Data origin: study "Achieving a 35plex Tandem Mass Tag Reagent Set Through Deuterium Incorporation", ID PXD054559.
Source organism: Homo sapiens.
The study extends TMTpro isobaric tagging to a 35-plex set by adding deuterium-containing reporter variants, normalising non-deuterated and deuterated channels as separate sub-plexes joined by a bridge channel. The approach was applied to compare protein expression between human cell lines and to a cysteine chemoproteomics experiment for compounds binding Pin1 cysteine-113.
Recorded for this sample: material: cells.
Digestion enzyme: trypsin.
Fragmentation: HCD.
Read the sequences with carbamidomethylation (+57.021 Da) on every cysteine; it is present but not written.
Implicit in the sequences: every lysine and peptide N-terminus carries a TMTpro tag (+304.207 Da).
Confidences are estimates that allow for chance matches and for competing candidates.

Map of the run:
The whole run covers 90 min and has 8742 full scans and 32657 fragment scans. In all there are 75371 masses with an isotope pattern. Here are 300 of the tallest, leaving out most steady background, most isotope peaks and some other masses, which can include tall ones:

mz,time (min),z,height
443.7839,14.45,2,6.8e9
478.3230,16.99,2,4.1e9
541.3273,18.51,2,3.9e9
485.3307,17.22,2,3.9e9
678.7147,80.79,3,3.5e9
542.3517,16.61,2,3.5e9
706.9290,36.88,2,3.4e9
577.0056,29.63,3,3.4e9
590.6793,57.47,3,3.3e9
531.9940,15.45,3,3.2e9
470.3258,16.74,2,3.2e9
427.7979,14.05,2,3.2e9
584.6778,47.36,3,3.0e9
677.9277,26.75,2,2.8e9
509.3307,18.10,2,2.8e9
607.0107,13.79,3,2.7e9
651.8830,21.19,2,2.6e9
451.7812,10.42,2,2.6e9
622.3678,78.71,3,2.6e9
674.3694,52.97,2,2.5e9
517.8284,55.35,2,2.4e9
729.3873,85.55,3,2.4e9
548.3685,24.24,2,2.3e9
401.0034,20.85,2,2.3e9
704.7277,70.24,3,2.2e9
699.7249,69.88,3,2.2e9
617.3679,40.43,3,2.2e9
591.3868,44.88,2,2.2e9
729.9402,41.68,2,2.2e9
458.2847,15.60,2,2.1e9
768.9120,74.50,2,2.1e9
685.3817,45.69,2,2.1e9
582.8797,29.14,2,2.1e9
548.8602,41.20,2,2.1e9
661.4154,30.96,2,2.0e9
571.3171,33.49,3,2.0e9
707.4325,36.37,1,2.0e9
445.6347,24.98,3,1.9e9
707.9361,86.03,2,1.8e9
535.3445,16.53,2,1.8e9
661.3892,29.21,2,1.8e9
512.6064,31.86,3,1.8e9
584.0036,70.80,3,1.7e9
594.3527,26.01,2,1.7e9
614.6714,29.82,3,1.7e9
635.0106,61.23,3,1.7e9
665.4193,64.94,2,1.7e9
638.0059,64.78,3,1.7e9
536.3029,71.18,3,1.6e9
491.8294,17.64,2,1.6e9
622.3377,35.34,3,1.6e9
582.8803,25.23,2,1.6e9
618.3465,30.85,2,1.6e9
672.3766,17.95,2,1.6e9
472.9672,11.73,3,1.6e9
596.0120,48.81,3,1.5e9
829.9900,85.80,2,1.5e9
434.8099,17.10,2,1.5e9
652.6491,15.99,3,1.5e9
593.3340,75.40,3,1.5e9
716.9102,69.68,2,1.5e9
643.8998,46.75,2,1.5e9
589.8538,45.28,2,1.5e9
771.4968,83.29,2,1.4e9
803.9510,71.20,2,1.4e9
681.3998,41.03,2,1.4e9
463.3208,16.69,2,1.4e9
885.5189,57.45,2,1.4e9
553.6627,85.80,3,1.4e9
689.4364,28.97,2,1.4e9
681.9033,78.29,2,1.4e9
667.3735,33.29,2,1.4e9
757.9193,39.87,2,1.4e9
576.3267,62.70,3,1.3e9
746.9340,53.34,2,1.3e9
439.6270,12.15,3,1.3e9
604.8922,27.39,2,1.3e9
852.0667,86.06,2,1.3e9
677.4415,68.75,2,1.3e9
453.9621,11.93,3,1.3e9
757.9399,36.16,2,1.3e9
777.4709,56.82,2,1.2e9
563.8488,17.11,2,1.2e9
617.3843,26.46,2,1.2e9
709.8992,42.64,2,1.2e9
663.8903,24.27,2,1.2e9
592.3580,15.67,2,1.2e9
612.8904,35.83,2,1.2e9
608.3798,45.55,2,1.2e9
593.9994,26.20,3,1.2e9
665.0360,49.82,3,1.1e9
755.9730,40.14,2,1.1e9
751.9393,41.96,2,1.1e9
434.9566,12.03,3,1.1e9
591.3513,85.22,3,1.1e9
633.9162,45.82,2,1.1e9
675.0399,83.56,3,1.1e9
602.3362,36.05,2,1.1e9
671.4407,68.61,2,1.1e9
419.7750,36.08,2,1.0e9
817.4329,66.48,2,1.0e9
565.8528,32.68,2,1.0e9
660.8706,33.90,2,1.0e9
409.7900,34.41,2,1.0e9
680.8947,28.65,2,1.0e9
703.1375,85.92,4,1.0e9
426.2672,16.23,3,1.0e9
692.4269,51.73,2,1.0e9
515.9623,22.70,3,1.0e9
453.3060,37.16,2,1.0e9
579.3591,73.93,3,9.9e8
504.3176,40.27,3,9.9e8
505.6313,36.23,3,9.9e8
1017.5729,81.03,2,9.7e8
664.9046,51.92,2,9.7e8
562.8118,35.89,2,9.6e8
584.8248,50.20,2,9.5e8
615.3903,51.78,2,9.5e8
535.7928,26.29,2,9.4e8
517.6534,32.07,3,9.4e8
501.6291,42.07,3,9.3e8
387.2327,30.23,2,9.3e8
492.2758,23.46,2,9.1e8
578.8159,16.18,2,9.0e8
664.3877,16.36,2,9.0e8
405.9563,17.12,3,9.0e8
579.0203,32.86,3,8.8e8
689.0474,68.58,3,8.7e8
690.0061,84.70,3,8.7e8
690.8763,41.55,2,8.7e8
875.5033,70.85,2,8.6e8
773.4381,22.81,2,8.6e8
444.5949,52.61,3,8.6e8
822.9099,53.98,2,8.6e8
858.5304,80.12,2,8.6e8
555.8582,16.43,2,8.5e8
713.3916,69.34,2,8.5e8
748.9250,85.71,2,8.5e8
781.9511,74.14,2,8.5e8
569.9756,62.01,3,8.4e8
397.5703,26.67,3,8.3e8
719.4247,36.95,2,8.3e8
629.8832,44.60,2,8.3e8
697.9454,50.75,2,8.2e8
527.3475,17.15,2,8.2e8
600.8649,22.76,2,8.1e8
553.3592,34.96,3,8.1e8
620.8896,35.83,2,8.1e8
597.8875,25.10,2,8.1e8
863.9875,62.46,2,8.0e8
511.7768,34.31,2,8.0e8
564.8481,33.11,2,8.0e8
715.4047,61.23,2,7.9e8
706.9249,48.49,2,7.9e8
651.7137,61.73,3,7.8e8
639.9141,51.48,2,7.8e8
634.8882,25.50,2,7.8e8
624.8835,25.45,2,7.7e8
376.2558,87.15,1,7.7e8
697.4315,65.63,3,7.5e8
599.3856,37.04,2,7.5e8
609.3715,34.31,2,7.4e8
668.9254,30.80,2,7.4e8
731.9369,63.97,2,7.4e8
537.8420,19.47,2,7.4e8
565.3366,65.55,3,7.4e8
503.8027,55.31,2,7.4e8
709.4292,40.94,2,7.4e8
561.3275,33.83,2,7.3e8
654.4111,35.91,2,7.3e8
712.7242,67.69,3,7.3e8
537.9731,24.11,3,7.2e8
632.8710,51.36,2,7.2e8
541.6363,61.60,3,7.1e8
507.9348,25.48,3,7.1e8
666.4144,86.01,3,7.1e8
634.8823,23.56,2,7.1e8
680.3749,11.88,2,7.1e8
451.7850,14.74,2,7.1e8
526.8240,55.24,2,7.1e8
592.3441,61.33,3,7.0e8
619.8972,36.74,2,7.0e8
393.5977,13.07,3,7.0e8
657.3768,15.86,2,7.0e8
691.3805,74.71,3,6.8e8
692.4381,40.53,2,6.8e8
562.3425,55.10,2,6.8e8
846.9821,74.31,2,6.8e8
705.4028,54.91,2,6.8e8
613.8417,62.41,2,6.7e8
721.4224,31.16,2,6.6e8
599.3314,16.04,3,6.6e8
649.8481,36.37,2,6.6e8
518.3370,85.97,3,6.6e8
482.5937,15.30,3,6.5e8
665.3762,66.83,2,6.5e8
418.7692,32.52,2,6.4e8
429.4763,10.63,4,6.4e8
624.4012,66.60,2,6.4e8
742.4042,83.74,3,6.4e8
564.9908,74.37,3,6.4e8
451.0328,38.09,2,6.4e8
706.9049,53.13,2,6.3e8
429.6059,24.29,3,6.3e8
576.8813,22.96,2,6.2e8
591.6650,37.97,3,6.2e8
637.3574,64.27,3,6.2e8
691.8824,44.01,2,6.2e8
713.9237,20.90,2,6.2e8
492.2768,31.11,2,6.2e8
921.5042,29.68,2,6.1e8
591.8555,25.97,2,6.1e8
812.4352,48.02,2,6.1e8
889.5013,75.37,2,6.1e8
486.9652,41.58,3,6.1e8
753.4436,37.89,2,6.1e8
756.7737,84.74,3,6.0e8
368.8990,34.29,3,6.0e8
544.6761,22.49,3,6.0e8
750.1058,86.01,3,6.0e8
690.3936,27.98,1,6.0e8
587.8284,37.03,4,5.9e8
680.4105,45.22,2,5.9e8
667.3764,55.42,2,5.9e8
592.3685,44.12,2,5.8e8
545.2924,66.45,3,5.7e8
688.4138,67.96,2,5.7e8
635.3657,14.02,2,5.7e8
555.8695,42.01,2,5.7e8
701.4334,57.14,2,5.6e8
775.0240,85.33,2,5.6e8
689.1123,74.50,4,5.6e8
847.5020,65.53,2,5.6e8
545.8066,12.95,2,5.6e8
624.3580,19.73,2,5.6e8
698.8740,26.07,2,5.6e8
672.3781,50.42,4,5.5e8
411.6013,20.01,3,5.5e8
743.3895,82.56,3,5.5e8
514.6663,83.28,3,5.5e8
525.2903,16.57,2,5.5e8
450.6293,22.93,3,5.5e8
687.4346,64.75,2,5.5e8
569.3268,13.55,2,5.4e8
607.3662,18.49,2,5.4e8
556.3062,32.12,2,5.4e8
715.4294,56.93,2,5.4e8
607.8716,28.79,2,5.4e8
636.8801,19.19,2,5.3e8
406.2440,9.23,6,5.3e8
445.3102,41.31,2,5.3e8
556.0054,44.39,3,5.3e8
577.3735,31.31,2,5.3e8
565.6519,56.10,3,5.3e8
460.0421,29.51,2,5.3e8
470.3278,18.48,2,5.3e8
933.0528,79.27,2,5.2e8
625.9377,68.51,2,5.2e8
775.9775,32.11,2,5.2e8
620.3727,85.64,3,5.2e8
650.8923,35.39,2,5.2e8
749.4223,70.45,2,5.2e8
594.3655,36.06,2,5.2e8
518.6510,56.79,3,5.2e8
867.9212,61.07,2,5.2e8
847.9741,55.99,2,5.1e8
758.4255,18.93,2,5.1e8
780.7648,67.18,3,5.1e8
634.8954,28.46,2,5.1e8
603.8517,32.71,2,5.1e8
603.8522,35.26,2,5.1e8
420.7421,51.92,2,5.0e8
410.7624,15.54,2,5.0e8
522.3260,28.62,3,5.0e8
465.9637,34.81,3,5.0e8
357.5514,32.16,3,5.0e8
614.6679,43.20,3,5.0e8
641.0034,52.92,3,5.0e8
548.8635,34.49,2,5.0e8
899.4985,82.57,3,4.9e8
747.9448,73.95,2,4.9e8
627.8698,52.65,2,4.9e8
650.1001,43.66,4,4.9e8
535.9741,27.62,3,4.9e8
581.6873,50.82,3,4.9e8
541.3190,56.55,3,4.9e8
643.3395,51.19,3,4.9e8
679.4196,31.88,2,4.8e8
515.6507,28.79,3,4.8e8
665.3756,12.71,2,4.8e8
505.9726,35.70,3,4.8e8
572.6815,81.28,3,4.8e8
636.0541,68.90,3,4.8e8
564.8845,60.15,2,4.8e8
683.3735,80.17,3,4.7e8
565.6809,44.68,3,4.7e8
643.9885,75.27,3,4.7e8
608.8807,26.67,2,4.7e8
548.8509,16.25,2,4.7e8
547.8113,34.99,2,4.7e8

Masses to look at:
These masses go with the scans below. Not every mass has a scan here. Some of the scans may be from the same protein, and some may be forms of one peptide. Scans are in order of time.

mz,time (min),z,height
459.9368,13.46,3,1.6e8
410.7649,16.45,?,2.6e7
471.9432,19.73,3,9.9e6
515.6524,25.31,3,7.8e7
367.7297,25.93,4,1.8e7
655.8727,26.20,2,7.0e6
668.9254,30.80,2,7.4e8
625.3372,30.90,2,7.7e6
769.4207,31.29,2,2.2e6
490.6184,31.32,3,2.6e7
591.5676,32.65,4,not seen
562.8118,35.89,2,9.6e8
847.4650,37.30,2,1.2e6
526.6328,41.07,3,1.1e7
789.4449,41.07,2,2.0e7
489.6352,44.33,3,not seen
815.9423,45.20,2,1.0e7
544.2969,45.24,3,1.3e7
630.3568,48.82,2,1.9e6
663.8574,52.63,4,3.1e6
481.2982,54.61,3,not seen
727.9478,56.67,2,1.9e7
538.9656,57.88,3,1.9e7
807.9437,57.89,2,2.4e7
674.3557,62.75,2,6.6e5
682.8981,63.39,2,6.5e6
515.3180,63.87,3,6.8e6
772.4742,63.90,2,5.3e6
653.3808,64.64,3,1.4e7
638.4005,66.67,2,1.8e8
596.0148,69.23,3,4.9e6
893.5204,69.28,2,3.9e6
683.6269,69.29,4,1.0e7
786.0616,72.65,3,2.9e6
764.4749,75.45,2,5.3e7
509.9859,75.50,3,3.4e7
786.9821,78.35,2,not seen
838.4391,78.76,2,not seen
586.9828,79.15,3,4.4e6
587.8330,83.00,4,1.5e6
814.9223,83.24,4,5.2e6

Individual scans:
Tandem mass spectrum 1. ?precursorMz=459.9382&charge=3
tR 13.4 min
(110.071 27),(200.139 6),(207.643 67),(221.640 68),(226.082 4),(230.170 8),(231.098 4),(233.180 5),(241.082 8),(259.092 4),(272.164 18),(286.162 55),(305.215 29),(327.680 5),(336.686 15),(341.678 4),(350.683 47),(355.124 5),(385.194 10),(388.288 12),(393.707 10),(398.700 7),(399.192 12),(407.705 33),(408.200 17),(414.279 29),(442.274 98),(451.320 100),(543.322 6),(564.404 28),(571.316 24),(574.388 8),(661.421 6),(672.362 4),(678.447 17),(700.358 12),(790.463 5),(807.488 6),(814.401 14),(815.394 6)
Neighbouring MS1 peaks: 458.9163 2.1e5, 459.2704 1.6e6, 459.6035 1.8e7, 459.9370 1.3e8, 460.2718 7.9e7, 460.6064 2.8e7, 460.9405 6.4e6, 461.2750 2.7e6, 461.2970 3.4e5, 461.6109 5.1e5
Annotated peaks: 110.071: Imm-H; 221.640: b1(2+); 286.162: b2(2+); 305.215: intact tag; 414.279: a1; 442.274: b1; 451.320: y1; 543.322: a2; 571.316: b2; 790.463: y5-17; 807.488: y5
Best hit: HEGLADK
ID confidence: 55%
Runners-up: something else (45%)
From: Autophagy-related protein 2 homolog A (ATG2A, Q2TAZ0) (or a close relative), if the peptide is right

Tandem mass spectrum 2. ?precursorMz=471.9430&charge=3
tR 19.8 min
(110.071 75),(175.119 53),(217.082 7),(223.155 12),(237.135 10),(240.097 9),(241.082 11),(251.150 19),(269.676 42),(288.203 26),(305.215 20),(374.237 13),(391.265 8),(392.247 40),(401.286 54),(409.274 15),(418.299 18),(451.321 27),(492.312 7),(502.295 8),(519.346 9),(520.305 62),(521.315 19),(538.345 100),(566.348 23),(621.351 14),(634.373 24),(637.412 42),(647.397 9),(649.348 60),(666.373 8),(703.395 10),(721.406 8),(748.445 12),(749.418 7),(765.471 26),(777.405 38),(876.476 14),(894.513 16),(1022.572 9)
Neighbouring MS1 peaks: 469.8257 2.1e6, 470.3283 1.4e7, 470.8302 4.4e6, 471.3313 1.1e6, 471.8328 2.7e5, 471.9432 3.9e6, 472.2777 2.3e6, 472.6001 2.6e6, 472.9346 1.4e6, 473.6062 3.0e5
Annotated peaks: 110.071: Imm-H; 175.119: y1; 223.155: internal HL-28; 237.135: internal VH; 251.150: internal HL; 269.676: y4(2+); 288.203: y2; 305.215: intact tag; 392.247: b1; 401.286: y3; 492.312: a2; 502.295: b2-18; 520.305: b2; 521.315: y4-17; 538.345: y4; 621.351: a3; 637.412: y5; 649.348: b3; 748.445: y6-17; 765.471: y6; 777.405: b4; 876.476: b5; 894.513: y7; 1022.572: y8
Best hit: SQEQVHLLR
ID confidence: 99%
Runners-up: none in contention
From: Zinc fingers and homeoboxes protein 2 (ZHX2, Q9Y6X8)

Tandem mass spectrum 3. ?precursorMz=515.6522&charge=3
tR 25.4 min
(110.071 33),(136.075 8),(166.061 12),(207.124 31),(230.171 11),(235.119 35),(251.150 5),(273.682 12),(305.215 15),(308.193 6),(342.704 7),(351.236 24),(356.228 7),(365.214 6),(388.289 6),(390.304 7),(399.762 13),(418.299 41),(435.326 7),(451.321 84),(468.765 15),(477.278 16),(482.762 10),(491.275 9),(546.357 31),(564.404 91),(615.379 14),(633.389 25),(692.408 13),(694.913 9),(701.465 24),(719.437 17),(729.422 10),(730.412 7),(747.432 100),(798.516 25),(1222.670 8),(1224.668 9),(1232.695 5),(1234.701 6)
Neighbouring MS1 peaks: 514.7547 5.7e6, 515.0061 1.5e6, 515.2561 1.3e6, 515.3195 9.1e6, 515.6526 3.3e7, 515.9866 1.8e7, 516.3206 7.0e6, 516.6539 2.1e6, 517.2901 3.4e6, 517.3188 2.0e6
Annotated peaks: 110.071: Imm-H; 207.124: internal PH-28; 235.119: internal PH; 251.150: internal HL; 305.215: intact tag; 351.236: y3(2+); 390.304: a1; 399.762: y4(2+); 418.299: b1; 451.321: y1; 482.762: b6-17(2+); 491.275: b6(2+); 546.357: b2; 564.404: y2; 615.379: b3-18; 633.389: b3; 701.465: y3; 719.437: a4; 729.422: b4-18; 730.412: b4-17; 747.432: b4; 798.516: y4
Best hit: LQSNPHLK
ID confidence: 99%
Runners-up: none in contention
From: Aminoacylase-1 (ACY1, Q03154)

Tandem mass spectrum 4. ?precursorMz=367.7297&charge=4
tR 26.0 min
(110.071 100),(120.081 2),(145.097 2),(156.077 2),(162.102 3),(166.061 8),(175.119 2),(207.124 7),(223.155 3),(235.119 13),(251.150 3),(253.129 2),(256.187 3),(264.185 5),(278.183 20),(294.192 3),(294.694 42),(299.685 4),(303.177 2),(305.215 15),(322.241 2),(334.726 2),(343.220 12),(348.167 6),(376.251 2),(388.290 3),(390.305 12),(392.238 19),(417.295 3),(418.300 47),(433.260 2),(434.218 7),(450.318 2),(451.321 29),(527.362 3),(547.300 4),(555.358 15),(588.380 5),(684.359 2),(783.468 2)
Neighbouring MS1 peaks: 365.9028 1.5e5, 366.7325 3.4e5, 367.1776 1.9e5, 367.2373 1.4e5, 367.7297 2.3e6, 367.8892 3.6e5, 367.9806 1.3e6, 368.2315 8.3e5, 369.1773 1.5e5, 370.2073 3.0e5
Annotated peaks: 110.071: Imm-H; 207.124: internal PH-28; 223.155: internal HL-28; 235.119: internal PH; 251.150: internal HL; 278.183: b2(2+); 294.694: y2(2+); 305.215: intact tag; 334.726: b3(2+); 343.220: y3(2+); 390.305: a1; 392.238: b4(2+); 418.300: b1; 451.321: y1; 527.362: a2; 555.358: b2; 588.380: y2; 783.468: b4
Best hit: IHLDPHK
ID confidence: 99%
Runners-up: none in contention
From: Autophagy-related protein 2 homolog A (ATG2A, Q2TAZ0)
Probably co-isolated: IHLMAGR, charge 3, m/z 367.89; its peaks: 175.119: y1; 303.177: y3; 434.218: y4; 547.300: y5; 684.359: y6

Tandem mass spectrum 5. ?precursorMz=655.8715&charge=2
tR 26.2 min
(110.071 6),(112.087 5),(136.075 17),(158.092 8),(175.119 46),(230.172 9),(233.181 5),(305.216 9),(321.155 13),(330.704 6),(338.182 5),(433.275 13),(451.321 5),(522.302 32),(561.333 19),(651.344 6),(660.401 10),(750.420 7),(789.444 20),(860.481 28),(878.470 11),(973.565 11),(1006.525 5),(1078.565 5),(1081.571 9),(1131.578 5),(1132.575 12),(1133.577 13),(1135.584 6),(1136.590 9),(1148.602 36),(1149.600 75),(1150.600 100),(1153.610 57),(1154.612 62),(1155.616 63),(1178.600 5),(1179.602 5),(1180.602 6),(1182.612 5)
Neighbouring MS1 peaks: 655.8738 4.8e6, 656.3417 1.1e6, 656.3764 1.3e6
Annotated peaks: 112.087: Imm-R-17; 136.075: Imm-Y; 158.092: y1-17; 175.119: y1; 305.216: intact tag; 321.155: y2-17; 338.182: y2; 433.275: b1; 522.302: y4; 561.333: b2; 651.344: y5; 660.401: b3; 750.420: y6; 789.444: b4; 860.481: b5; 878.470: y7; 973.565: b6
Best hit: QQVEALYR
ID confidence: 99%
Runners-up: none in contention
From: Small ribosomal subunit protein uS2m (MRPS2, Q9Y399)

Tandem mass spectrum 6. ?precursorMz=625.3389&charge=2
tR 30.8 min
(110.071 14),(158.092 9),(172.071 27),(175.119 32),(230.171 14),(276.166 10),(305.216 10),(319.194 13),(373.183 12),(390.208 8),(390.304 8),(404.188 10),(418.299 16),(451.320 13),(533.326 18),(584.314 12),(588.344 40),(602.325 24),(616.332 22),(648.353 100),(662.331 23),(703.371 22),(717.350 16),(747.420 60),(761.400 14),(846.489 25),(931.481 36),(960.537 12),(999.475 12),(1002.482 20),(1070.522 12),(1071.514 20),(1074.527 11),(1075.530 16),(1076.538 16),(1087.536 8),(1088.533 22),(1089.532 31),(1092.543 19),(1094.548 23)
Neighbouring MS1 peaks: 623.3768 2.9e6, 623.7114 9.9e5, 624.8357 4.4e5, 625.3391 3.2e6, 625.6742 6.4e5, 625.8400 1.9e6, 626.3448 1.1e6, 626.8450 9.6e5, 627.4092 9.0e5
Annotated peaks: 158.092: y1-17; 175.119: y1; 305.216: intact tag; 404.188: y3; 584.314: y5-18; 602.325: y5; 616.332: parent-18(2+); 648.353: b3; 747.420: b4; 846.489: b5; 960.537: b6
Best hit: DEVVVNDR
ID confidence: 90%
Runners-up: none in contention
From: Tissue alpha-L-fucosidase (FUCA1, P04066)

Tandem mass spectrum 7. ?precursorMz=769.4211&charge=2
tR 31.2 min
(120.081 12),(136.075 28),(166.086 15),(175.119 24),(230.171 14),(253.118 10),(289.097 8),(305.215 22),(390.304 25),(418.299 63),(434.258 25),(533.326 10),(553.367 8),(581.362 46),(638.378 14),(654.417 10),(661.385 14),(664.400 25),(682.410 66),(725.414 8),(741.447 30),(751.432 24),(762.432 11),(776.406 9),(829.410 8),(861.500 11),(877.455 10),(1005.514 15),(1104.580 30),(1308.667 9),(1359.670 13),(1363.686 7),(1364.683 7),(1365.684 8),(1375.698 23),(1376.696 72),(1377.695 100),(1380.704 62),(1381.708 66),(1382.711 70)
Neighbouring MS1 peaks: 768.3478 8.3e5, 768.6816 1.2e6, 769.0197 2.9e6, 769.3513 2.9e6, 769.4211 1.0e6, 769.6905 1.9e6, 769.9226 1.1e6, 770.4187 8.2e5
Annotated peaks: 175.119: y1; 305.215: intact tag; 434.258: b1; 533.326: b2; 661.385: b3; 762.432: b4; 776.406: y7; 861.500: b5; 877.455: y8; 1005.514: y9; 1104.580: y10
Best hit: EVQTVCAGLTR
ID confidence: 99%
Runners-up: none in contention
From: Lysine-specific demethylase 9 (RSBN1, Q5VWQ0)

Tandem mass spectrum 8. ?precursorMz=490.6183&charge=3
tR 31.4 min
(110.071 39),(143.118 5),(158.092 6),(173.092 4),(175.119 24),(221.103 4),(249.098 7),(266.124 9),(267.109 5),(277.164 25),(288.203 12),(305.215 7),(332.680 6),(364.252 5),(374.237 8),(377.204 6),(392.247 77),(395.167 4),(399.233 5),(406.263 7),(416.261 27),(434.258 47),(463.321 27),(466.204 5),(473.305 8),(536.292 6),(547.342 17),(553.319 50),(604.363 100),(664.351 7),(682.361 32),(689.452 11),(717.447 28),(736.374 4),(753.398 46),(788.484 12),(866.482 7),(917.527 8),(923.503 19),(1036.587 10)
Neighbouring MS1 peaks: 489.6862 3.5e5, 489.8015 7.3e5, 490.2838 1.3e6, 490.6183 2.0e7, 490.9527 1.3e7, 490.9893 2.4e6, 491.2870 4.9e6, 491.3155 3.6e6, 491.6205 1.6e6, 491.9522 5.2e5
Annotated peaks: 110.071: Imm-H; 158.092: y1-17; 175.119: y1; 249.098: internal EH-18; 266.124: internal HQ; 267.109: internal EH; 277.164: y4(2+); 288.203: y2; 305.215: intact tag; 332.680: y5-18(2+); 377.204: y6(2+); 395.167: internal EHQ; 399.233: y3-17; 406.263: a1; 416.261: y3; 434.258: b1; 466.204: internal AEHQ; 536.292: y4-17; 547.342: b2; 553.319: y4; 604.363: b3; 664.351: y5-18; 682.361: y5; 689.452: a4; 717.447: b4; 736.374: y6-17; 753.398: y6; 788.484: b5; 866.482: y7; 917.527: b6; 923.503: y8; 1036.587: y9
Best hit: ELGLAEHQLR
ID confidence: 99%
Runners-up: none in contention
From: Integrator complex subunit 11 (INTS11, Q5TA45)

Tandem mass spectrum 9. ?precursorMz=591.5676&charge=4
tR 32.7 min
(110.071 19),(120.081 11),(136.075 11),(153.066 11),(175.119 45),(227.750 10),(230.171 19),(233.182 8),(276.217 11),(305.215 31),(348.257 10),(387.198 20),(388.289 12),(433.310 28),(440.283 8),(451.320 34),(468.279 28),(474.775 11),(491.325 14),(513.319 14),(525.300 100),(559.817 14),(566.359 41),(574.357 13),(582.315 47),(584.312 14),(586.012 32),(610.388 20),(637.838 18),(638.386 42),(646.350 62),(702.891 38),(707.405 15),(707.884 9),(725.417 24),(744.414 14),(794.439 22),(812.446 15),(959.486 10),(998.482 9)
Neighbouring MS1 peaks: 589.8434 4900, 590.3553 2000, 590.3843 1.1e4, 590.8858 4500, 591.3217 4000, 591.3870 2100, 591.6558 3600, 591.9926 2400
Annotated peaks: 136.075: Imm-Y; 175.119: y1; 305.215: intact tag; 387.198: y3; 440.283: a1; 468.279: b1; 474.775: y5(2+); 525.300: b2; 582.315: y7(2+); 610.388: a3; 637.838: y8-17(2+); 638.386: b3; 646.350: y8(2+); 702.891: y9(2+); 707.405: b4-18; 725.417: b4; 794.439: b5-18; 812.446: b5; 959.486: b6
Best hit: YGISSM[+15.9949]IQSQEKPDR
ID confidence: 99%
Runners-up: none in contention
From: Aspartate--tRNA ligase, cytoplasmic (DARS1, P14868)

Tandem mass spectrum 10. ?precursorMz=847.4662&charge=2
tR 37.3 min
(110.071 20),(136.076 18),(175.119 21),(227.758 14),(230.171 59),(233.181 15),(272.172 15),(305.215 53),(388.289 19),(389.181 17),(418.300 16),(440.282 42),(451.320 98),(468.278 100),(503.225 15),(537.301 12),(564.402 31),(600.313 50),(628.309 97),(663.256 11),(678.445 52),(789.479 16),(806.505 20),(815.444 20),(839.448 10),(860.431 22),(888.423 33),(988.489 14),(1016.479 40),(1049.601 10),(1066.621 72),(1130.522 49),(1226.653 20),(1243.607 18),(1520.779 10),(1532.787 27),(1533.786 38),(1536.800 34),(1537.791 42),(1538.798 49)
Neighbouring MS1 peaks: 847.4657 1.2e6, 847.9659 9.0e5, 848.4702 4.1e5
Annotated peaks: 136.076: Imm-Y; 305.215: intact tag; 389.181: internal PYQ; 440.282: a1; 451.320: y1; 468.278: b1; 503.225: internal PYQN; 564.402: y2; 600.313: a2; 628.309: b2; 678.445: y3; 789.479: y4-17; 806.505: y4; 860.431: a4; 888.423: b4; 988.489: a5; 1016.479: b5; 1049.601: y6-17; 1066.621: y6; 1130.522: b6; 1226.653: y7; 1243.607: b7
Best hit: YCPYQNIK
ID confidence: 99%
Runners-up: none in contention
From: Prolyl endopeptidase-like (PREPL, Q4J6C6)

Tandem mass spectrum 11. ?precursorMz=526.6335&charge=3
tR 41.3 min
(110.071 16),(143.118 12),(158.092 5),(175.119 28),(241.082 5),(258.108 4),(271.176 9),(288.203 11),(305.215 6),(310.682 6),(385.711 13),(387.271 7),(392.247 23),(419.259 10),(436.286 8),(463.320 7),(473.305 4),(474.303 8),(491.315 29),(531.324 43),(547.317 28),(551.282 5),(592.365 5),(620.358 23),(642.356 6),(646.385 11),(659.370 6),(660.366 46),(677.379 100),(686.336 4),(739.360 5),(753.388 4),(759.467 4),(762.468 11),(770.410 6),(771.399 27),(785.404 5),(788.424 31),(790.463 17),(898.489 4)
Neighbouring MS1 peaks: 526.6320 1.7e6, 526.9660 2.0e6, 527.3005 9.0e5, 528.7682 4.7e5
Annotated peaks: 158.092: y1-17; 175.119: y1; 258.108: internal QE; 271.176: y2-17; 288.203: y2; 305.215: intact tag; 385.711: y7-18(2+); 387.271: y3; 392.247: b1; 463.320: a2; 473.305: b2-18; 474.303: y4; 491.315: b2; 531.324: y5; 592.365: a3; 620.358: b3; 642.356: y6-18; 659.370: b4-18; 660.366: y6; 677.379: b4; 762.468: a5; 770.410: y7-18; 771.399: y7-17; 788.424: y7; 790.463: b5
Best hit: SVEGLQEGSVLR
ID confidence: 99%
Runners-up: none in contention
From: Clustered mitochondria protein homolog (CLUH, O75153)

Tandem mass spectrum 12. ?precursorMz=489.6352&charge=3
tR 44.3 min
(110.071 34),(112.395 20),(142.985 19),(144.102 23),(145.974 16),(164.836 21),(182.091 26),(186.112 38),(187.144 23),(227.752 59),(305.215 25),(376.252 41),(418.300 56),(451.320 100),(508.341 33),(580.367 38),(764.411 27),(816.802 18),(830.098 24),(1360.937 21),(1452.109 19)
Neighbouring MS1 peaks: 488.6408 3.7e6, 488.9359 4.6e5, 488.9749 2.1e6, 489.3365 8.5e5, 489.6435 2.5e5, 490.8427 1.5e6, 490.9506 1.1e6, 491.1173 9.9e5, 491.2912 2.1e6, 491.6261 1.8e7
Annotated peaks: none made
Best hit: unidentified

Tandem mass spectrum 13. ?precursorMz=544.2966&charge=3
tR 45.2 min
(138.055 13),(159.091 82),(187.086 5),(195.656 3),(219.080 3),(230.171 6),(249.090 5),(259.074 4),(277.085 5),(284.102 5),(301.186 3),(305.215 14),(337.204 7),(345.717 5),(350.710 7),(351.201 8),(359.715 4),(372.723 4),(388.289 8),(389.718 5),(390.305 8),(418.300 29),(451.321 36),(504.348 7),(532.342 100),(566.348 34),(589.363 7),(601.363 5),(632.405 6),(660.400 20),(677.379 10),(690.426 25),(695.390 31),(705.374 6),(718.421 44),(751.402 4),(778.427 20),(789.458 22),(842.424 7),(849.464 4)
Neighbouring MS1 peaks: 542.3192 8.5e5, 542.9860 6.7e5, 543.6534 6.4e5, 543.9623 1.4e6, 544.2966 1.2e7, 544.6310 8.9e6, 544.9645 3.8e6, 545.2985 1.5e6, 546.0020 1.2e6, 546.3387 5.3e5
Annotated peaks: 159.091: Imm-W; 219.080: internal AM[+15.9949]; 249.090: internal M[+15.9949]E-28; 259.074: internal M[+15.9949]E-18; 277.085: internal M[+15.9949]E; 305.215: intact tag; 390.305: a1; 418.300: b1; 451.321: y1; 504.348: a2; 532.342: b2; 566.348: y2; 677.379: y3-18; 690.426: a3; 695.390: y3; 718.421: b3; 778.427: y4-64; 789.458: b4; 842.424: y4; 849.464: y5-64
Best hit: INWAM[+15.9949]EDK
ID confidence: 99%
Runners-up: none in contention
From: Thioredoxin-like protein 4A (TXNL4A, P83876)

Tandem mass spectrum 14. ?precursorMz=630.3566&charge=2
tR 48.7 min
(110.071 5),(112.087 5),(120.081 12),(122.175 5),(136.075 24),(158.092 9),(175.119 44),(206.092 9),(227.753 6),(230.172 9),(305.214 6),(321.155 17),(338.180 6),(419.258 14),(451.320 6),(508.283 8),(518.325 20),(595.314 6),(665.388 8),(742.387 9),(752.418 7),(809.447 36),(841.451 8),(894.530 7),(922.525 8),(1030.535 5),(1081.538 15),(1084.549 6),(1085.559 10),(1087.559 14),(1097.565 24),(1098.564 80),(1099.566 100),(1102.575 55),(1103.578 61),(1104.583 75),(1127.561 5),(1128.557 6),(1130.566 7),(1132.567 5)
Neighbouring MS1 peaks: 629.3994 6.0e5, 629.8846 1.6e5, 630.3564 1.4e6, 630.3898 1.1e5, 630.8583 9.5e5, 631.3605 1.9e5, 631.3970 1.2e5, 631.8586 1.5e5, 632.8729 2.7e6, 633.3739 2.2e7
Annotated peaks: 112.087: Imm-R-17; 120.081: Imm-F; 136.075: Imm-Y; 158.092: y1-17; 175.119: y1; 305.214: intact tag; 321.155: y2-17; 338.180: y2; 419.258: b1; 508.283: y4; 518.325: b2; 595.314: y5; 665.388: b3; 742.387: y6; 752.418: b4; 809.447: b5; 841.451: y7; 894.530: a6; 922.525: b6
Best hit: NVFSGIYR
ID confidence: 99%
Runners-up: none in contention
From: Plasma membrane calcium-transporting ATPase 4 (ATP2B4, P23634)

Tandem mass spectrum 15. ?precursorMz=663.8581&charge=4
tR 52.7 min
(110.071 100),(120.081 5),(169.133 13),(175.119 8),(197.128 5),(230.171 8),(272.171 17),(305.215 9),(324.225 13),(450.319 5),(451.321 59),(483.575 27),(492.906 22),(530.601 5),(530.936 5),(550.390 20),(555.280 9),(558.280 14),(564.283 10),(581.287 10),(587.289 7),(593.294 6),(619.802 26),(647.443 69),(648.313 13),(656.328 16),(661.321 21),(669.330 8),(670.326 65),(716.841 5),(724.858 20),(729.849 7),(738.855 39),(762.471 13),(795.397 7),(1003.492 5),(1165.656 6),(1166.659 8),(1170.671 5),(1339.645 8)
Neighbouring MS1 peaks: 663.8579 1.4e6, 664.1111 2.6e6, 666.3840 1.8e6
Annotated peaks: 110.071: Imm-H; 120.081: Imm-F; 169.133: internal PV-28; 197.128: internal PV; 305.215: intact tag; 324.225: y3(2+); 451.321: y1; 492.906: b10(3+); 530.601: b11(3+); 530.936: b11(3+) isotope; 550.390: y2; 555.280: b7(2+); 564.283: b12(3+); 593.294: b13(3+); 619.802: b8(2+); 647.443: y3; 661.321: b9-18(2+); 669.330: b15(3+); 670.326: b9(2+); 729.849: b10-18(2+); 738.855: b10(2+); 762.471: y4; 795.397: b11(2+); 1003.492: b15(2+); 1339.645: b9
Best hit: GDREAFEETHLTSLDPVK
ID confidence: 99%
Runners-up: none in contention
From: Pyridoxine-5'-phosphate oxidase (PNPO, Q9NVS9)

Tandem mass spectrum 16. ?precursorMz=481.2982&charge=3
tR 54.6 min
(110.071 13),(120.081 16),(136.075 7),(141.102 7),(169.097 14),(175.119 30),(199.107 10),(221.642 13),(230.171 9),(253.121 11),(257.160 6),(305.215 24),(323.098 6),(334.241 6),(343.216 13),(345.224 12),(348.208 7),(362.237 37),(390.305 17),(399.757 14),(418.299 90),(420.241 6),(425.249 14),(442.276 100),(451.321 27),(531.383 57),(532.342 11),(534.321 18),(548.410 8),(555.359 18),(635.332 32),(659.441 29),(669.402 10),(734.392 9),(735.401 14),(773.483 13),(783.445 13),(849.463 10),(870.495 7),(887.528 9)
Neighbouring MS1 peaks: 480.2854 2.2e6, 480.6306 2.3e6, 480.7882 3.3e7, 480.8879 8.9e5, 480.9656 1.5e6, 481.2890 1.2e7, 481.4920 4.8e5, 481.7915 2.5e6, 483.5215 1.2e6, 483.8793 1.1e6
Annotated peaks: 141.102: internal PA-28; 169.097: internal PA; 175.119: y1; 221.642: y4(2+); 257.160: y2-17; 305.215: intact tag; 345.224: y3; 390.305: a1; 418.299: b1; 425.249: y4-17; 442.276: y4; 531.383: b2; 555.359: y5; 659.441: b3; 669.402: y6; 773.483: b4; 783.445: y7; 870.495: b5-17; 887.528: b5
Best hit: LLQNNLPAVR
ID confidence: 99%
Runners-up: none in contention
From: T-complex protein 1 subunit epsilon (CCT5, P48643)

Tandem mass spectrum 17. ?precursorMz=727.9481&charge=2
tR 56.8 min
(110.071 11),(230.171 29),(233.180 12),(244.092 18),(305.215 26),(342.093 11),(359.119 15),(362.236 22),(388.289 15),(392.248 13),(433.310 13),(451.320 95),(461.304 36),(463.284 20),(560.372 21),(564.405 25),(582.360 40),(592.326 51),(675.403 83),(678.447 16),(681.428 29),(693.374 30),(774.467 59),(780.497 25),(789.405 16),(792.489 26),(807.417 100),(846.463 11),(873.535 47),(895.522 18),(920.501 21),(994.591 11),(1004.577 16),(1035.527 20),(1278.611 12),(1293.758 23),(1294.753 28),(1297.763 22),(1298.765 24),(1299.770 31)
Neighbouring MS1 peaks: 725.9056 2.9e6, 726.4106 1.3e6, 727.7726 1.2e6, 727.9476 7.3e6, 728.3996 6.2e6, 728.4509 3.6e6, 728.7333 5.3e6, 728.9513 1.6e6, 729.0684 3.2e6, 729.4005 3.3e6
Annotated peaks: 305.215: intact tag; 362.236: b1; 433.310: a2; 451.320: y1; 461.304: b2; 560.372: b3; 582.360: y2; 675.403: b4; 681.428: y3; 774.467: b5; 780.497: y4; 873.535: b6; 895.522: y5; 994.591: y6; 1004.577: b7
Best hit: GVVDVVMK
ID confidence: 99%
Runners-up: none in contention
From: Ribosome-releasing factor 2, mitochondrial (GFM2, Q969S9)

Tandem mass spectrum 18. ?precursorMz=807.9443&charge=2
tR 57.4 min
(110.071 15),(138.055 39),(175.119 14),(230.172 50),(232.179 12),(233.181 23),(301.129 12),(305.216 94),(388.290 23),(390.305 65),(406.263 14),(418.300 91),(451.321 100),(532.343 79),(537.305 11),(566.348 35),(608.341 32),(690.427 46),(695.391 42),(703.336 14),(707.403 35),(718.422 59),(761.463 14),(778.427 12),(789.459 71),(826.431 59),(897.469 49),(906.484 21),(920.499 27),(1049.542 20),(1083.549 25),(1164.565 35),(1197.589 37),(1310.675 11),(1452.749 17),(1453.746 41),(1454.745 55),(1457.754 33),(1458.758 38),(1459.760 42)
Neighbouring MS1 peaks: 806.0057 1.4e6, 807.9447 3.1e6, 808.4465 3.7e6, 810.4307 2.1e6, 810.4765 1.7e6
Compared with scan 13, this peptide measures about 15.99 Da lighter. The peaks in common include that scan's b1, b2, b3, b4, y1, y2 and y3. Moved by the same mass: scan 13's y4 to 826.431.
Annotated peaks: 301.129: internal NW; 305.216: intact tag; 390.305: a1; 418.300: b1; 451.321: y1; 532.343: b2; 566.348: y2; 690.427: a3; 695.391: y3; 718.422: b3; 761.463: a4; 789.459: b4; 826.431: y4; 897.469: y5; 920.499: b5; 1049.542: b6; 1083.549: y6; 1164.565: b7; 1197.589: y7
Best hit: INWAMEDK
ID confidence: 99%
Runners-up: none in contention
From: Thioredoxin-like protein 4A (TXNL4A, P83876)

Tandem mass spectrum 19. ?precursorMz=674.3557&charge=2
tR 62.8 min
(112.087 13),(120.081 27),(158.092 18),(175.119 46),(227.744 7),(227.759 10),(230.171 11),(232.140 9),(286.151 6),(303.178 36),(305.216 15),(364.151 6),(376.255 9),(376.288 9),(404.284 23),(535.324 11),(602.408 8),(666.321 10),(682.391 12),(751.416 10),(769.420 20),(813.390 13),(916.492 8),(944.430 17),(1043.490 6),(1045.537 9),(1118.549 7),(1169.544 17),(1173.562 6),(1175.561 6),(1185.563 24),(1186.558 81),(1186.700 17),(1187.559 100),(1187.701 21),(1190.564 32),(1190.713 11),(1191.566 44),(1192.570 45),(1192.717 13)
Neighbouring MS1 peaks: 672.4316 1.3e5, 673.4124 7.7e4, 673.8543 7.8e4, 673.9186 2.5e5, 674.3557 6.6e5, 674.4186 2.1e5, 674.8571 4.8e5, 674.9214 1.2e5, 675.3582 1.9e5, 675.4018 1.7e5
Annotated peaks: 112.087: Imm-R-17; 120.081: Imm-F; 158.092: y1-17; 175.119: y1; 232.140: y2; 286.151: y3-17; 303.178: y3; 305.216: intact tag; 364.151: internal SFE; 376.288: a1; 404.284: b1; 535.324: b2; 666.321: y6; 682.391: b3; 751.416: b4-18; 769.420: b4; 813.390: y7; 916.492: b5; 944.430: y8; 1045.537: b6
Best hit: VMFSFEAGR
ID confidence: 99%
Runners-up: none in contention
From: Docking protein 1 (DOK1, Q99704)

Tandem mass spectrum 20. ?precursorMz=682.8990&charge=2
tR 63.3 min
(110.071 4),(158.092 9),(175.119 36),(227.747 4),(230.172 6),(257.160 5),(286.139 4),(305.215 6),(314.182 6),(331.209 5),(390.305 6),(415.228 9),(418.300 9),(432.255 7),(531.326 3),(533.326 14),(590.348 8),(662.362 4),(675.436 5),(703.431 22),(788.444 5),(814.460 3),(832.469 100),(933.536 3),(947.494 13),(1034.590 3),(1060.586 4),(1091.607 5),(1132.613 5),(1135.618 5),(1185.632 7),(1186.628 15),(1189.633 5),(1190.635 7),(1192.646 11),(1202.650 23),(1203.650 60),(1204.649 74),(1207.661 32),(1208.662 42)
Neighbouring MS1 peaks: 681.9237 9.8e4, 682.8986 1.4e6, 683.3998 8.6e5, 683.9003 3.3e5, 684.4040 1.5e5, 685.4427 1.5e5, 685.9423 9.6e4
Annotated peaks: 158.092: y1-17; 175.119: y1; 257.160: y2-17; 286.139: internal DGL; 305.215: intact tag; 314.182: y3-17; 331.209: y3; 390.305: a1; 415.228: y4-17; 418.300: b1; 432.255: y4; 531.326: y5; 533.326: b2; 590.348: b3; 662.362: y6; 675.436: a4; 703.431: b4; 814.460: y8-18; 832.469: y8; 933.536: b6; 947.494: y9; 1034.590: b7; 1091.607: b8
Best hit: LDGLMVTGVR
ID confidence: 99%
Runners-up: none in contention
From: Disco-interacting protein 2 homolog A (DIP2A, Q14689)

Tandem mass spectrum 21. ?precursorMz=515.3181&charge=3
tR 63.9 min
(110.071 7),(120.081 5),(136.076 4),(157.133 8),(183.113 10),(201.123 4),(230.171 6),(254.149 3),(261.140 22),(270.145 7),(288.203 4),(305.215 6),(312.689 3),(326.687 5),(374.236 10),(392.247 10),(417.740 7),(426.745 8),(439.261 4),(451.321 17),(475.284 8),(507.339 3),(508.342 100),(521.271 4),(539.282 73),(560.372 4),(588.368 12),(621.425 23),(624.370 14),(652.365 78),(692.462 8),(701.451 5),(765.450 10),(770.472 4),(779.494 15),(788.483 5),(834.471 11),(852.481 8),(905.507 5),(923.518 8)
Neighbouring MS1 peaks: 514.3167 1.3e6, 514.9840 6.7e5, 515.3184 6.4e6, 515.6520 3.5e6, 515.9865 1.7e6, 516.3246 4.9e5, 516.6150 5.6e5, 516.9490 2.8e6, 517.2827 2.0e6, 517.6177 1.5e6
Annotated peaks: 183.113: internal LS-18; 201.123: internal LS; 305.215: intact tag; 392.247: b1; 451.321: y1; 475.284: b2-64; 508.342: y2; 521.271: b2-18; 539.282: b2; 588.368: b3-64; 621.425: y3; 624.370: a3; 652.365: b3; 692.462: y4; 701.451: b4-64; 765.450: b4; 779.494: y5; 788.483: b5-64; 834.471: b5-18; 852.481: b5; 905.507: b6-18; 923.518: b6
Best hit: SM[+15.9949]LLSAIGK
ID confidence: 99%
Runners-up: none in contention
From: ATP-binding cassette sub-family F member 2 (ABCF2, Q9UG63)

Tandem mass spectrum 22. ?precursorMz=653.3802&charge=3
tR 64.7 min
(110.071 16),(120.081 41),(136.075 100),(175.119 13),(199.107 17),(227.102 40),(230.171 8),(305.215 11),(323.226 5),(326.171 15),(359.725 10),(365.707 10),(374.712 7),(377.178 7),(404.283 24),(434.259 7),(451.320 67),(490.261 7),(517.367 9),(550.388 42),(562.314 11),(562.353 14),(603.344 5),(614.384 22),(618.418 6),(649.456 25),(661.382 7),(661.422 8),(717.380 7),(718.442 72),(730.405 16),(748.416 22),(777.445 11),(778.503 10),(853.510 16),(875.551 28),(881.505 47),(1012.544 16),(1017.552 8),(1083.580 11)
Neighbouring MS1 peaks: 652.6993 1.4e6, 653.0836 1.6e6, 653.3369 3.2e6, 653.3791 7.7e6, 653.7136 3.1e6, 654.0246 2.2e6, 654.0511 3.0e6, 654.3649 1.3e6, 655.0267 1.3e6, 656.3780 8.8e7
Annotated peaks: 136.075: Imm-Y; 199.107: internal PE-28; 227.102: internal PE; 305.215: intact tag; 326.171: internal PEV; 404.283: b1; 451.320: y1; 550.388: y2; 562.353: b3; 649.456: y3; 661.422: b4; 718.442: b5; 778.503: y4; 853.510: a6; 875.551: y5; 881.505: b6; 1012.544: b7; 1083.580: b8
Best hit: VGTVGYMAPEVVK
ID confidence: 99%
Runners-up: none in contention
From: G protein-coupled receptor kinase 6 (GRK6, P43250)

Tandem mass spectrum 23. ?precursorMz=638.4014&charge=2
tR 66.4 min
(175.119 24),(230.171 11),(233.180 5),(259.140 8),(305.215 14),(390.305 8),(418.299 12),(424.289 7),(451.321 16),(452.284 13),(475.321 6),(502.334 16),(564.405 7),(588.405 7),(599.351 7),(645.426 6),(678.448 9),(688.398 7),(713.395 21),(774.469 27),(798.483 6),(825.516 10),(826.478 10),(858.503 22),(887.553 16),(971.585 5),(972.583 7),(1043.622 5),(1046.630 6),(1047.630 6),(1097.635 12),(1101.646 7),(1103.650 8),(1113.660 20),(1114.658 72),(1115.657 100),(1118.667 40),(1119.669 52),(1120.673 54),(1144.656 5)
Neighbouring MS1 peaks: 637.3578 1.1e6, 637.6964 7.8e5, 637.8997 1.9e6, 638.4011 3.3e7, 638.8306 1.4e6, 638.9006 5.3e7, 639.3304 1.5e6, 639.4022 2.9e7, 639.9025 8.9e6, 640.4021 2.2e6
Annotated peaks: 175.119: y1; 259.140: y2-17; 305.215: intact tag; 390.305: a1; 418.299: b1; 475.321: b2; 502.334: y4; 588.405: b3; 645.426: b4; 688.398: y6; 774.469: b5; 858.503: y8; 887.553: b6
Best hit: IGIGELITR
ID confidence: 99%
Runners-up: none in contention
From: Clustered mitochondria protein homolog (CLUH, O75153)

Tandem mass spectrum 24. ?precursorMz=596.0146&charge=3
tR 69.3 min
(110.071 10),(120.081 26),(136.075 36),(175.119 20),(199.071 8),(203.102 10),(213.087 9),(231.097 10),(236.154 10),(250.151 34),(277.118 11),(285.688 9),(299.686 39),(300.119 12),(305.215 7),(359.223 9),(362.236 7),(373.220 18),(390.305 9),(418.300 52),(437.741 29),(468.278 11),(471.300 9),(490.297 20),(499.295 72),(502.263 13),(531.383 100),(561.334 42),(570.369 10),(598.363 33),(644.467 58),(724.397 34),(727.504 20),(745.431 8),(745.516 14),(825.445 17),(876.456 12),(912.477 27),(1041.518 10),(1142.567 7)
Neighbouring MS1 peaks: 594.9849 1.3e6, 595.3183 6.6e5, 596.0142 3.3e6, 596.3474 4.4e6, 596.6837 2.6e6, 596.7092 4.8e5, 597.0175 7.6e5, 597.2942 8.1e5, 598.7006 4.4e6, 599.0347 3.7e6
Annotated peaks: 136.075: Imm-Y; 175.119: y1; 203.102: internal TT; 213.087: internal TE-18; 231.097: internal TE; 305.215: intact tag; 390.305: a1; 418.300: b1; 490.297: y4; 531.383: b2; 561.334: y5; 644.467: b3; 724.397: y6; 727.504: b4-18; 745.516: b4; 825.445: y7; 912.477: y8; 1041.518: y9; 1142.567: y10
Best hit: LLITESTYATTIR
ID confidence: 99%
Runners-up: none in contention
From: Integrator complex subunit 11 (INTS11, Q5TA45)

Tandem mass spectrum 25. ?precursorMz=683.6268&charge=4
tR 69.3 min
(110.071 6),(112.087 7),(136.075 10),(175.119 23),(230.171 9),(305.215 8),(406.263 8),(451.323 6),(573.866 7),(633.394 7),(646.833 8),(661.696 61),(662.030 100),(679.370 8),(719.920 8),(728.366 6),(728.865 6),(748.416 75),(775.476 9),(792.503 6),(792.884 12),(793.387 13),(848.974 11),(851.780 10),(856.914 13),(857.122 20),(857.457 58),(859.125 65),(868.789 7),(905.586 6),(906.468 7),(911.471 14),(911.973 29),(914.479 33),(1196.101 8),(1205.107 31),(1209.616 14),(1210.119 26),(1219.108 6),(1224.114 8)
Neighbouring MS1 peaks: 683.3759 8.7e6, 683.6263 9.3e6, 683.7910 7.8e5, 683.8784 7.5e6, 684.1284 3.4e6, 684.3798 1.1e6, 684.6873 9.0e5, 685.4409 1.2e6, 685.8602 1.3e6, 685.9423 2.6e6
Annotated peaks: 112.087: Imm-R-17; 136.075: Imm-Y; 175.119: y1; 305.215: intact tag; 406.263: b1; 573.866: y7(2+); 633.394: b3; 646.833: b8(2+); 661.696: y13(3+); 662.030: y13(3+) isotope; 719.920: y9(2+); 728.366: b9(2+); 728.865: b9(2+) isotope; 748.416: b4; 775.476: y4-17; 792.503: y4; 792.884: b10(2+); 793.387: b10(2+) isotope; 856.914: b11(2+); 905.586: y5
Best hit: TLNDMRQEYEQLIAKNR picked at isotope +1
ID confidence: 99%
Runners-up: none in contention
From: Keratin, type I cytoskeletal 9 (KRT9, P35527) (or a close relative), a common contaminant

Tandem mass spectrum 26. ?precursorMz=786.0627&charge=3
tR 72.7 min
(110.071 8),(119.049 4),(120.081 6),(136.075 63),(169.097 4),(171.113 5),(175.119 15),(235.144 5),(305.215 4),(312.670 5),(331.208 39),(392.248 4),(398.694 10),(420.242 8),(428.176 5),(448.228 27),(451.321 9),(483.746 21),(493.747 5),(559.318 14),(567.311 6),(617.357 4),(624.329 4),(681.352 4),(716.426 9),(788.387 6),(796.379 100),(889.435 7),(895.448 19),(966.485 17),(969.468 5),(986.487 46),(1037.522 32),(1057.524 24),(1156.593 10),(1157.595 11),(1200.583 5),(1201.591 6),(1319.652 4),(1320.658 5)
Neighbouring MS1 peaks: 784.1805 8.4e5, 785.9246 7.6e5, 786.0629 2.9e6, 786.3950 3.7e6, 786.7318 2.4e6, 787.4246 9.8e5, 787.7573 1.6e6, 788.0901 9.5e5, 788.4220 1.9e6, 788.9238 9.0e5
Annotated peaks: 120.081: Imm-F; 136.075: Imm-Y; 169.097: internal AP; 171.113: internal VA; 175.119: y1; 305.215: intact tag; 331.208: y3; 392.248: a1; 420.242: b1; 428.176: internal PTND; 493.747: y9(2+); 559.318: y5; 567.311: b2; 624.329: b3; 681.352: b4; 788.387: y7; 796.379: b5; 889.435: y8; 895.448: b6; 966.485: b7; 969.468: y9-17; 986.487: y9; 1037.522: b8; 1057.524: y10; 1156.593: y11; 1157.595: y11 isotope; 1200.583: b9; 1201.591: b9 isotope; 1319.652: y12; 1320.658: y12 isotope
Best hit: DFGGDVAAYVAPTNDLN[+0.9840]GVR
ID confidence: 99%
Runners-up: none in contention
From: Clustered mitochondria protein homolog (CLUH, O75153)

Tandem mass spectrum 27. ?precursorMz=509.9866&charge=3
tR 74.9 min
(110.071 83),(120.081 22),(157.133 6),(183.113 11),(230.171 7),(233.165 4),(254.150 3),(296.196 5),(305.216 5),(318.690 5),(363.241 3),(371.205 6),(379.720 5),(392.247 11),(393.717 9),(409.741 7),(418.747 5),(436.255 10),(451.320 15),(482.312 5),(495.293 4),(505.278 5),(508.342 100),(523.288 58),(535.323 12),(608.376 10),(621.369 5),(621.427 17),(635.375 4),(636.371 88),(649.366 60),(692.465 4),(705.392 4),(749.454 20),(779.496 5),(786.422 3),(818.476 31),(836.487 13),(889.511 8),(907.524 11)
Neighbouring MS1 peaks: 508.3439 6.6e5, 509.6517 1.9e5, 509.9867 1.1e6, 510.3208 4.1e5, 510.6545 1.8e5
Against scan 21, the neutral mass is about 15.99 Da lighter. The peaks in common include scan 21's b1, y1, y2, y3, y4 and y5. Moved by the same mass: that scan's b2 to 523.288, b3 to 636.371, b4 to 749.454, b5 to 836.487, b6 to 907.524.
Annotated peaks: 305.216: intact tag; 392.247: b1; 451.320: y1; 495.293: a2; 505.278: b2-18; 508.342: y2; 523.288: b2; 608.376: a3; 621.427: y3; 636.371: b3; 692.465: y4; 749.454: b4; 779.496: y5; 818.476: b5-18; 836.487: b5; 889.511: b6-18; 907.524: b6
Best hit: SMLLSAIGK
ID confidence: 99%
Runners-up: none in contention
From: ATP-binding cassette sub-family F member 2 (ABCF2, Q9UG63)

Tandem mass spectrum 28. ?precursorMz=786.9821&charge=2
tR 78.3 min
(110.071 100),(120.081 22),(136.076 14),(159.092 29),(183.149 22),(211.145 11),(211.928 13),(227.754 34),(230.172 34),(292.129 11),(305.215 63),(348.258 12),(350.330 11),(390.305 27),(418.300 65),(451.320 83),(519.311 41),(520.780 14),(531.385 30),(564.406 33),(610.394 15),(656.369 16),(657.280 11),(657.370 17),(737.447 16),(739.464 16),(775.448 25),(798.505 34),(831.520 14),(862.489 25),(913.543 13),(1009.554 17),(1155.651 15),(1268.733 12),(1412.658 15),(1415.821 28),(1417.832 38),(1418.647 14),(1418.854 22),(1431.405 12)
Annotated peaks: 120.081: Imm-F; 305.215: intact tag; 390.305: a1; 418.300: b1; 451.320: y1; 531.385: b2; 564.406: y2; 775.448: b4; 798.505: y4; 862.489: b5; 913.543: y5; 1009.554: b6; 1155.651: y7
Best hit: ILEDSFLK
ID confidence: 99%
Runners-up: none in contention
From: Zinc fingers and homeoboxes protein 2 (ZHX2, Q9Y6X8)

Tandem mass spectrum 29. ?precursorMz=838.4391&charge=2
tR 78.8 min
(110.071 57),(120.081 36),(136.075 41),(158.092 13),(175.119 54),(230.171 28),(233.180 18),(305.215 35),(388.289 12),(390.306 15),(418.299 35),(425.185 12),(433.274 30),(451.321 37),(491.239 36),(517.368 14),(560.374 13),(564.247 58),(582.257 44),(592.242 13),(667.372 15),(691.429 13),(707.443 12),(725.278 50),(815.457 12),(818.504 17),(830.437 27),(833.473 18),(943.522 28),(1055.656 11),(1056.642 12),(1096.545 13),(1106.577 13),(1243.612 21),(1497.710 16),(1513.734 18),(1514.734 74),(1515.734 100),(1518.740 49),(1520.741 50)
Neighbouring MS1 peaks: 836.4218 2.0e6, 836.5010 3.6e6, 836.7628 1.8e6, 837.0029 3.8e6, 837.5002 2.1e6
Annotated peaks: 120.081: Imm-F; 136.075: Imm-Y; 158.092: y1-17; 175.119: y1; 305.215: intact tag; 433.274: b1; 491.239: y4; 667.372: b3; 830.437: b4; 943.522: b5; 1096.545: y9; 1243.612: y10
Best hit: QFSYLIENMAR
ID confidence: 90%
Runners-up: none in contention
From: Small ribosomal subunit protein uS2m (MRPS2, Q9Y399)

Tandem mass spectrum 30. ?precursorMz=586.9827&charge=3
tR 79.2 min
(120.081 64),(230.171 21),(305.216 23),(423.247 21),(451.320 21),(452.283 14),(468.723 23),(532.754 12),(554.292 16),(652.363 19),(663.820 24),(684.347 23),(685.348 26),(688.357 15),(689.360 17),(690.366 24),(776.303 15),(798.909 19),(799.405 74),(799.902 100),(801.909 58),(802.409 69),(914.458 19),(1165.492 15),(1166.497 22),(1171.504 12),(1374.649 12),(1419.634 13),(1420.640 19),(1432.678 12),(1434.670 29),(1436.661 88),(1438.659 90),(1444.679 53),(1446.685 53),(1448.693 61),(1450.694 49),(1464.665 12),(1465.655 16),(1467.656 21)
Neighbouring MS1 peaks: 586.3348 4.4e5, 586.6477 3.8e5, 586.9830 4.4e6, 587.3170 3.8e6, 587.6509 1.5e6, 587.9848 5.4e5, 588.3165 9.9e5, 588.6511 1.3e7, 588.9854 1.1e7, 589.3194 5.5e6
Annotated peaks: none made
Best hit: not identified

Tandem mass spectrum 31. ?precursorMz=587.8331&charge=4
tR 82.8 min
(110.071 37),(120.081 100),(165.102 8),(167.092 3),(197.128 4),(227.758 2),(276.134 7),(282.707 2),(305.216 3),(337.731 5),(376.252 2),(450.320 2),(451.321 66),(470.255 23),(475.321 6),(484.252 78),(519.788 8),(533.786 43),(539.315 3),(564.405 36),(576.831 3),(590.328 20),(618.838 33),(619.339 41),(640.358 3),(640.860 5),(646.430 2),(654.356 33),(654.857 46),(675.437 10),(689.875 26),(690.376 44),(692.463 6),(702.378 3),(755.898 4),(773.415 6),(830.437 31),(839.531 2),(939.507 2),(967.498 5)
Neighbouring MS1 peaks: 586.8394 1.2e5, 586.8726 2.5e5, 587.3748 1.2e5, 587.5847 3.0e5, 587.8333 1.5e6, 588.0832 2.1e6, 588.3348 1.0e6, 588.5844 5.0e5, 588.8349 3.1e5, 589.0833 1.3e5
Annotated peaks: 110.071: Imm-H; 120.081: Imm-F; 276.134: internal FQ; 282.707: y2(2+); 305.216: intact tag; 376.252: b1; 451.321: y1; 484.252: b6(2+); 533.786: b7(2+); 539.315: b2; 564.405: y2; 590.328: b8(2+); 618.838: b9(2+); 619.339: b9(2+) isotope; 654.356: b10(2+); 654.857: b10(2+) isotope; 675.437: y3-17; 689.875: b11(2+); 690.376: b11(2+) isotope; 692.463: y3; 702.378: b3; 773.415: b4; 830.437: b5; 839.531: y4; 939.507: a6; 967.498: b6
Best hit: AYYAGHVLGAAMFQIK
ID confidence: 99%
Runners-up: none in contention
From: Integrator complex subunit 11 (INTS11, Q5TA45)

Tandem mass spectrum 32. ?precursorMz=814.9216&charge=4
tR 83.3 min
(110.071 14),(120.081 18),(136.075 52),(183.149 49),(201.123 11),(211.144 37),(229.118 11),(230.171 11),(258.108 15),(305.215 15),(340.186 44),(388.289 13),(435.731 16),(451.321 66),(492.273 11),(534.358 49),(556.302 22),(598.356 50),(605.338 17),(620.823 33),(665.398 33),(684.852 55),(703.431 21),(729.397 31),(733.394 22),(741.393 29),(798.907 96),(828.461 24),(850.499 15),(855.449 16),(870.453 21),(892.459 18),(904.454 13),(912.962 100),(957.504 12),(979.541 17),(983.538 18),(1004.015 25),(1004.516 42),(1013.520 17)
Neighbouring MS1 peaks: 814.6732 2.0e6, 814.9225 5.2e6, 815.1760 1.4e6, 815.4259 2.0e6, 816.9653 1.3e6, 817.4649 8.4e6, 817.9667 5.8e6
Annotated peaks: 110.071: Imm-H; 136.075: Imm-Y; 183.149: internal PL-28; 201.123: internal LS; 211.144: internal PL; 229.118: internal LD; 258.108: internal QE; 305.215: intact tag; 340.186: internal PLE; 435.731: b4(2+); 451.321: y1; 492.273: b5(2+); 534.358: y2-64; 556.302: b6(2+); 598.356: y2; 605.338: b2; 620.823: b7(2+); 665.398: y3-64; 684.852: b8(2+); 729.397: y3; 733.394: b3; 741.393: b9(2+); 798.907: b10(2+); 828.461: y4-64; 855.449: b11(2+); 870.453: b4; 892.459: y4; 904.454: b12-17(2+); 912.962: b12(2+); 957.504: y5-64; 983.538: b5; 1004.015: b14-18(2+); 1004.516: b14-17(2+)
Best hit: YHQHLQEQLDLDLSPLEYMM[+15.9949]K picked at isotope +1
ID confidence: 95%
Runners-up: none in contention
From: ATP-binding cassette sub-family F member 2 (ABCF2, Q9UG63)

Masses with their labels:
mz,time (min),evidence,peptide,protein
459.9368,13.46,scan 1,HEGLADK (uncertain),"ATG2A (or a close relative), if the peptide is right"
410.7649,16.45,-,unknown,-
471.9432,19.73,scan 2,SQEQVHLLR,ZHX2
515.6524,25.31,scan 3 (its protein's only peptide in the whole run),LQSNPHLK,ACY1 (rests on one peptide)
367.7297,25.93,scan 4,IHLDPHK,ATG2A
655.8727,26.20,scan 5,QQVEALYR,MRPS2
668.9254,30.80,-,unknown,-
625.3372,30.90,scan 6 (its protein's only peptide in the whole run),DEVVVNDR,FUCA1 (rests on one peptide)
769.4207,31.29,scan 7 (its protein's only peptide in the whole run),EVQTVCAGLTR,RSBN1 (rests on one peptide)
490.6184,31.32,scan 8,ELGLAEHQLR,INTS11
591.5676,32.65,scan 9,YGISSM[+15.9949]IQSQEKPDR,DARS1
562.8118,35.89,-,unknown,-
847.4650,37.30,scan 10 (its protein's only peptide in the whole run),YCPYQNIK,PREPL (rests on one peptide)
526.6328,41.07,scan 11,SVEGLQEGSVLR,CLUH
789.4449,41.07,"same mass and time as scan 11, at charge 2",SVEGLQEGSVLR,CLUH
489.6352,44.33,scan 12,unknown,-
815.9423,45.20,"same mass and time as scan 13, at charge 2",INWAM[+15.9949]EDK,TXNL4A
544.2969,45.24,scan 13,INWAM[+15.9949]EDK,TXNL4A
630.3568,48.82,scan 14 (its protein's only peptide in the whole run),NVFSGIYR,ATP2B4 (rests on one peptide)
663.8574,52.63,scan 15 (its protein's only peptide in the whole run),GDREAFEETHLTSLDPVK,PNPO (rests on one peptide)
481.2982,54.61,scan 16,LLQNNLPAVR,CCT5
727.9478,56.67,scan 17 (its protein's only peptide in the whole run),GVVDVVMK,GFM2 (rests on one peptide)
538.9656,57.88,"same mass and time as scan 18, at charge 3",INWAMEDK,TXNL4A
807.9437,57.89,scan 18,INWAMEDK,TXNL4A
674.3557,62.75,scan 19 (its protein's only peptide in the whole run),VMFSFEAGR,DOK1 (rests on one peptide)
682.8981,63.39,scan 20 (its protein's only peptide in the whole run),LDGLMVTGVR,DIP2A (rests on one peptide)
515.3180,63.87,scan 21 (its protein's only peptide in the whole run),SM[+15.9949]LLSAIGK,ABCF2 (rests on one peptide)
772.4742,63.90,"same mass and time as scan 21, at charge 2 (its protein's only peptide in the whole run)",SM[+15.9949]LLSAIGK,ABCF2 (rests on one peptide)
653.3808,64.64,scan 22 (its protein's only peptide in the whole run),VGTVGYMAPEVVK,GRK6 (rests on one peptide)
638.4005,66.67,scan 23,IGIGELITR,CLUH
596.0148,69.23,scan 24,LLITESTYATTIR,INTS11
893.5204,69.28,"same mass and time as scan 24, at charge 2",LLITESTYATTIR,INTS11
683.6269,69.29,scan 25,TLNDMRQEYEQLIAKNR picked at isotope +1,"KRT9 (or a close relative), a contaminant"
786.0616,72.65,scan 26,DFGGDVAAYVAPTNDLN[+0.9840]GVR,CLUH
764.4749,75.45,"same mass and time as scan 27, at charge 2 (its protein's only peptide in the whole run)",SMLLSAIGK,ABCF2 (rests on one peptide)
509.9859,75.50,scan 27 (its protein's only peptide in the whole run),SMLLSAIGK,ABCF2 (rests on one peptide)
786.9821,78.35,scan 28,ILEDSFLK,ZHX2
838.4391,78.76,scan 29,QFSYLIENMAR,MRPS2
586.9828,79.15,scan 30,unknown,-
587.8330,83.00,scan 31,AYYAGHVLGAAMFQIK,INTS11
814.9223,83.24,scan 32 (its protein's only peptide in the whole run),YHQHLQEQLDLDLSPLEYMM[+15.9949]K picked at isotope +1,ABCF2 (rests on one peptide)

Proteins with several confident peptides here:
- Scans 2 and 28: 2 peptides of Zinc fingers and homeoboxes protein 2 (ZHX2, Q9Y6X8). These scans cover residues 543-550 and 636-644 of its 837 residues.
- Scans 5 and 29: 2 peptides of Small ribosomal subunit protein uS2m (MRPS2, Q9Y399). These scans cover residues 150-160 and 265-272 of its 296 residues.
- Scans 8, 24 and 31: 3 peptides of Integrator complex subunit 11 (INTS11, Q5TA45). These scans cover residues 152-167, 199-211 and 501-510 of its 600 residues.
- Scans 11, 23 and 26: 3 peptides of Clustered mitochondria protein homolog (CLUH, O75153). These scans cover residues 106-117, 438-457 and 811-819 of its 1309 residues.
- Scans 21, 27 and 32: 2 peptides of ATP-binding cassette sub-family F member 2 (ABCF2, Q9UG63). These scans cover residues 125-133 and 465-485 of its 623 residues.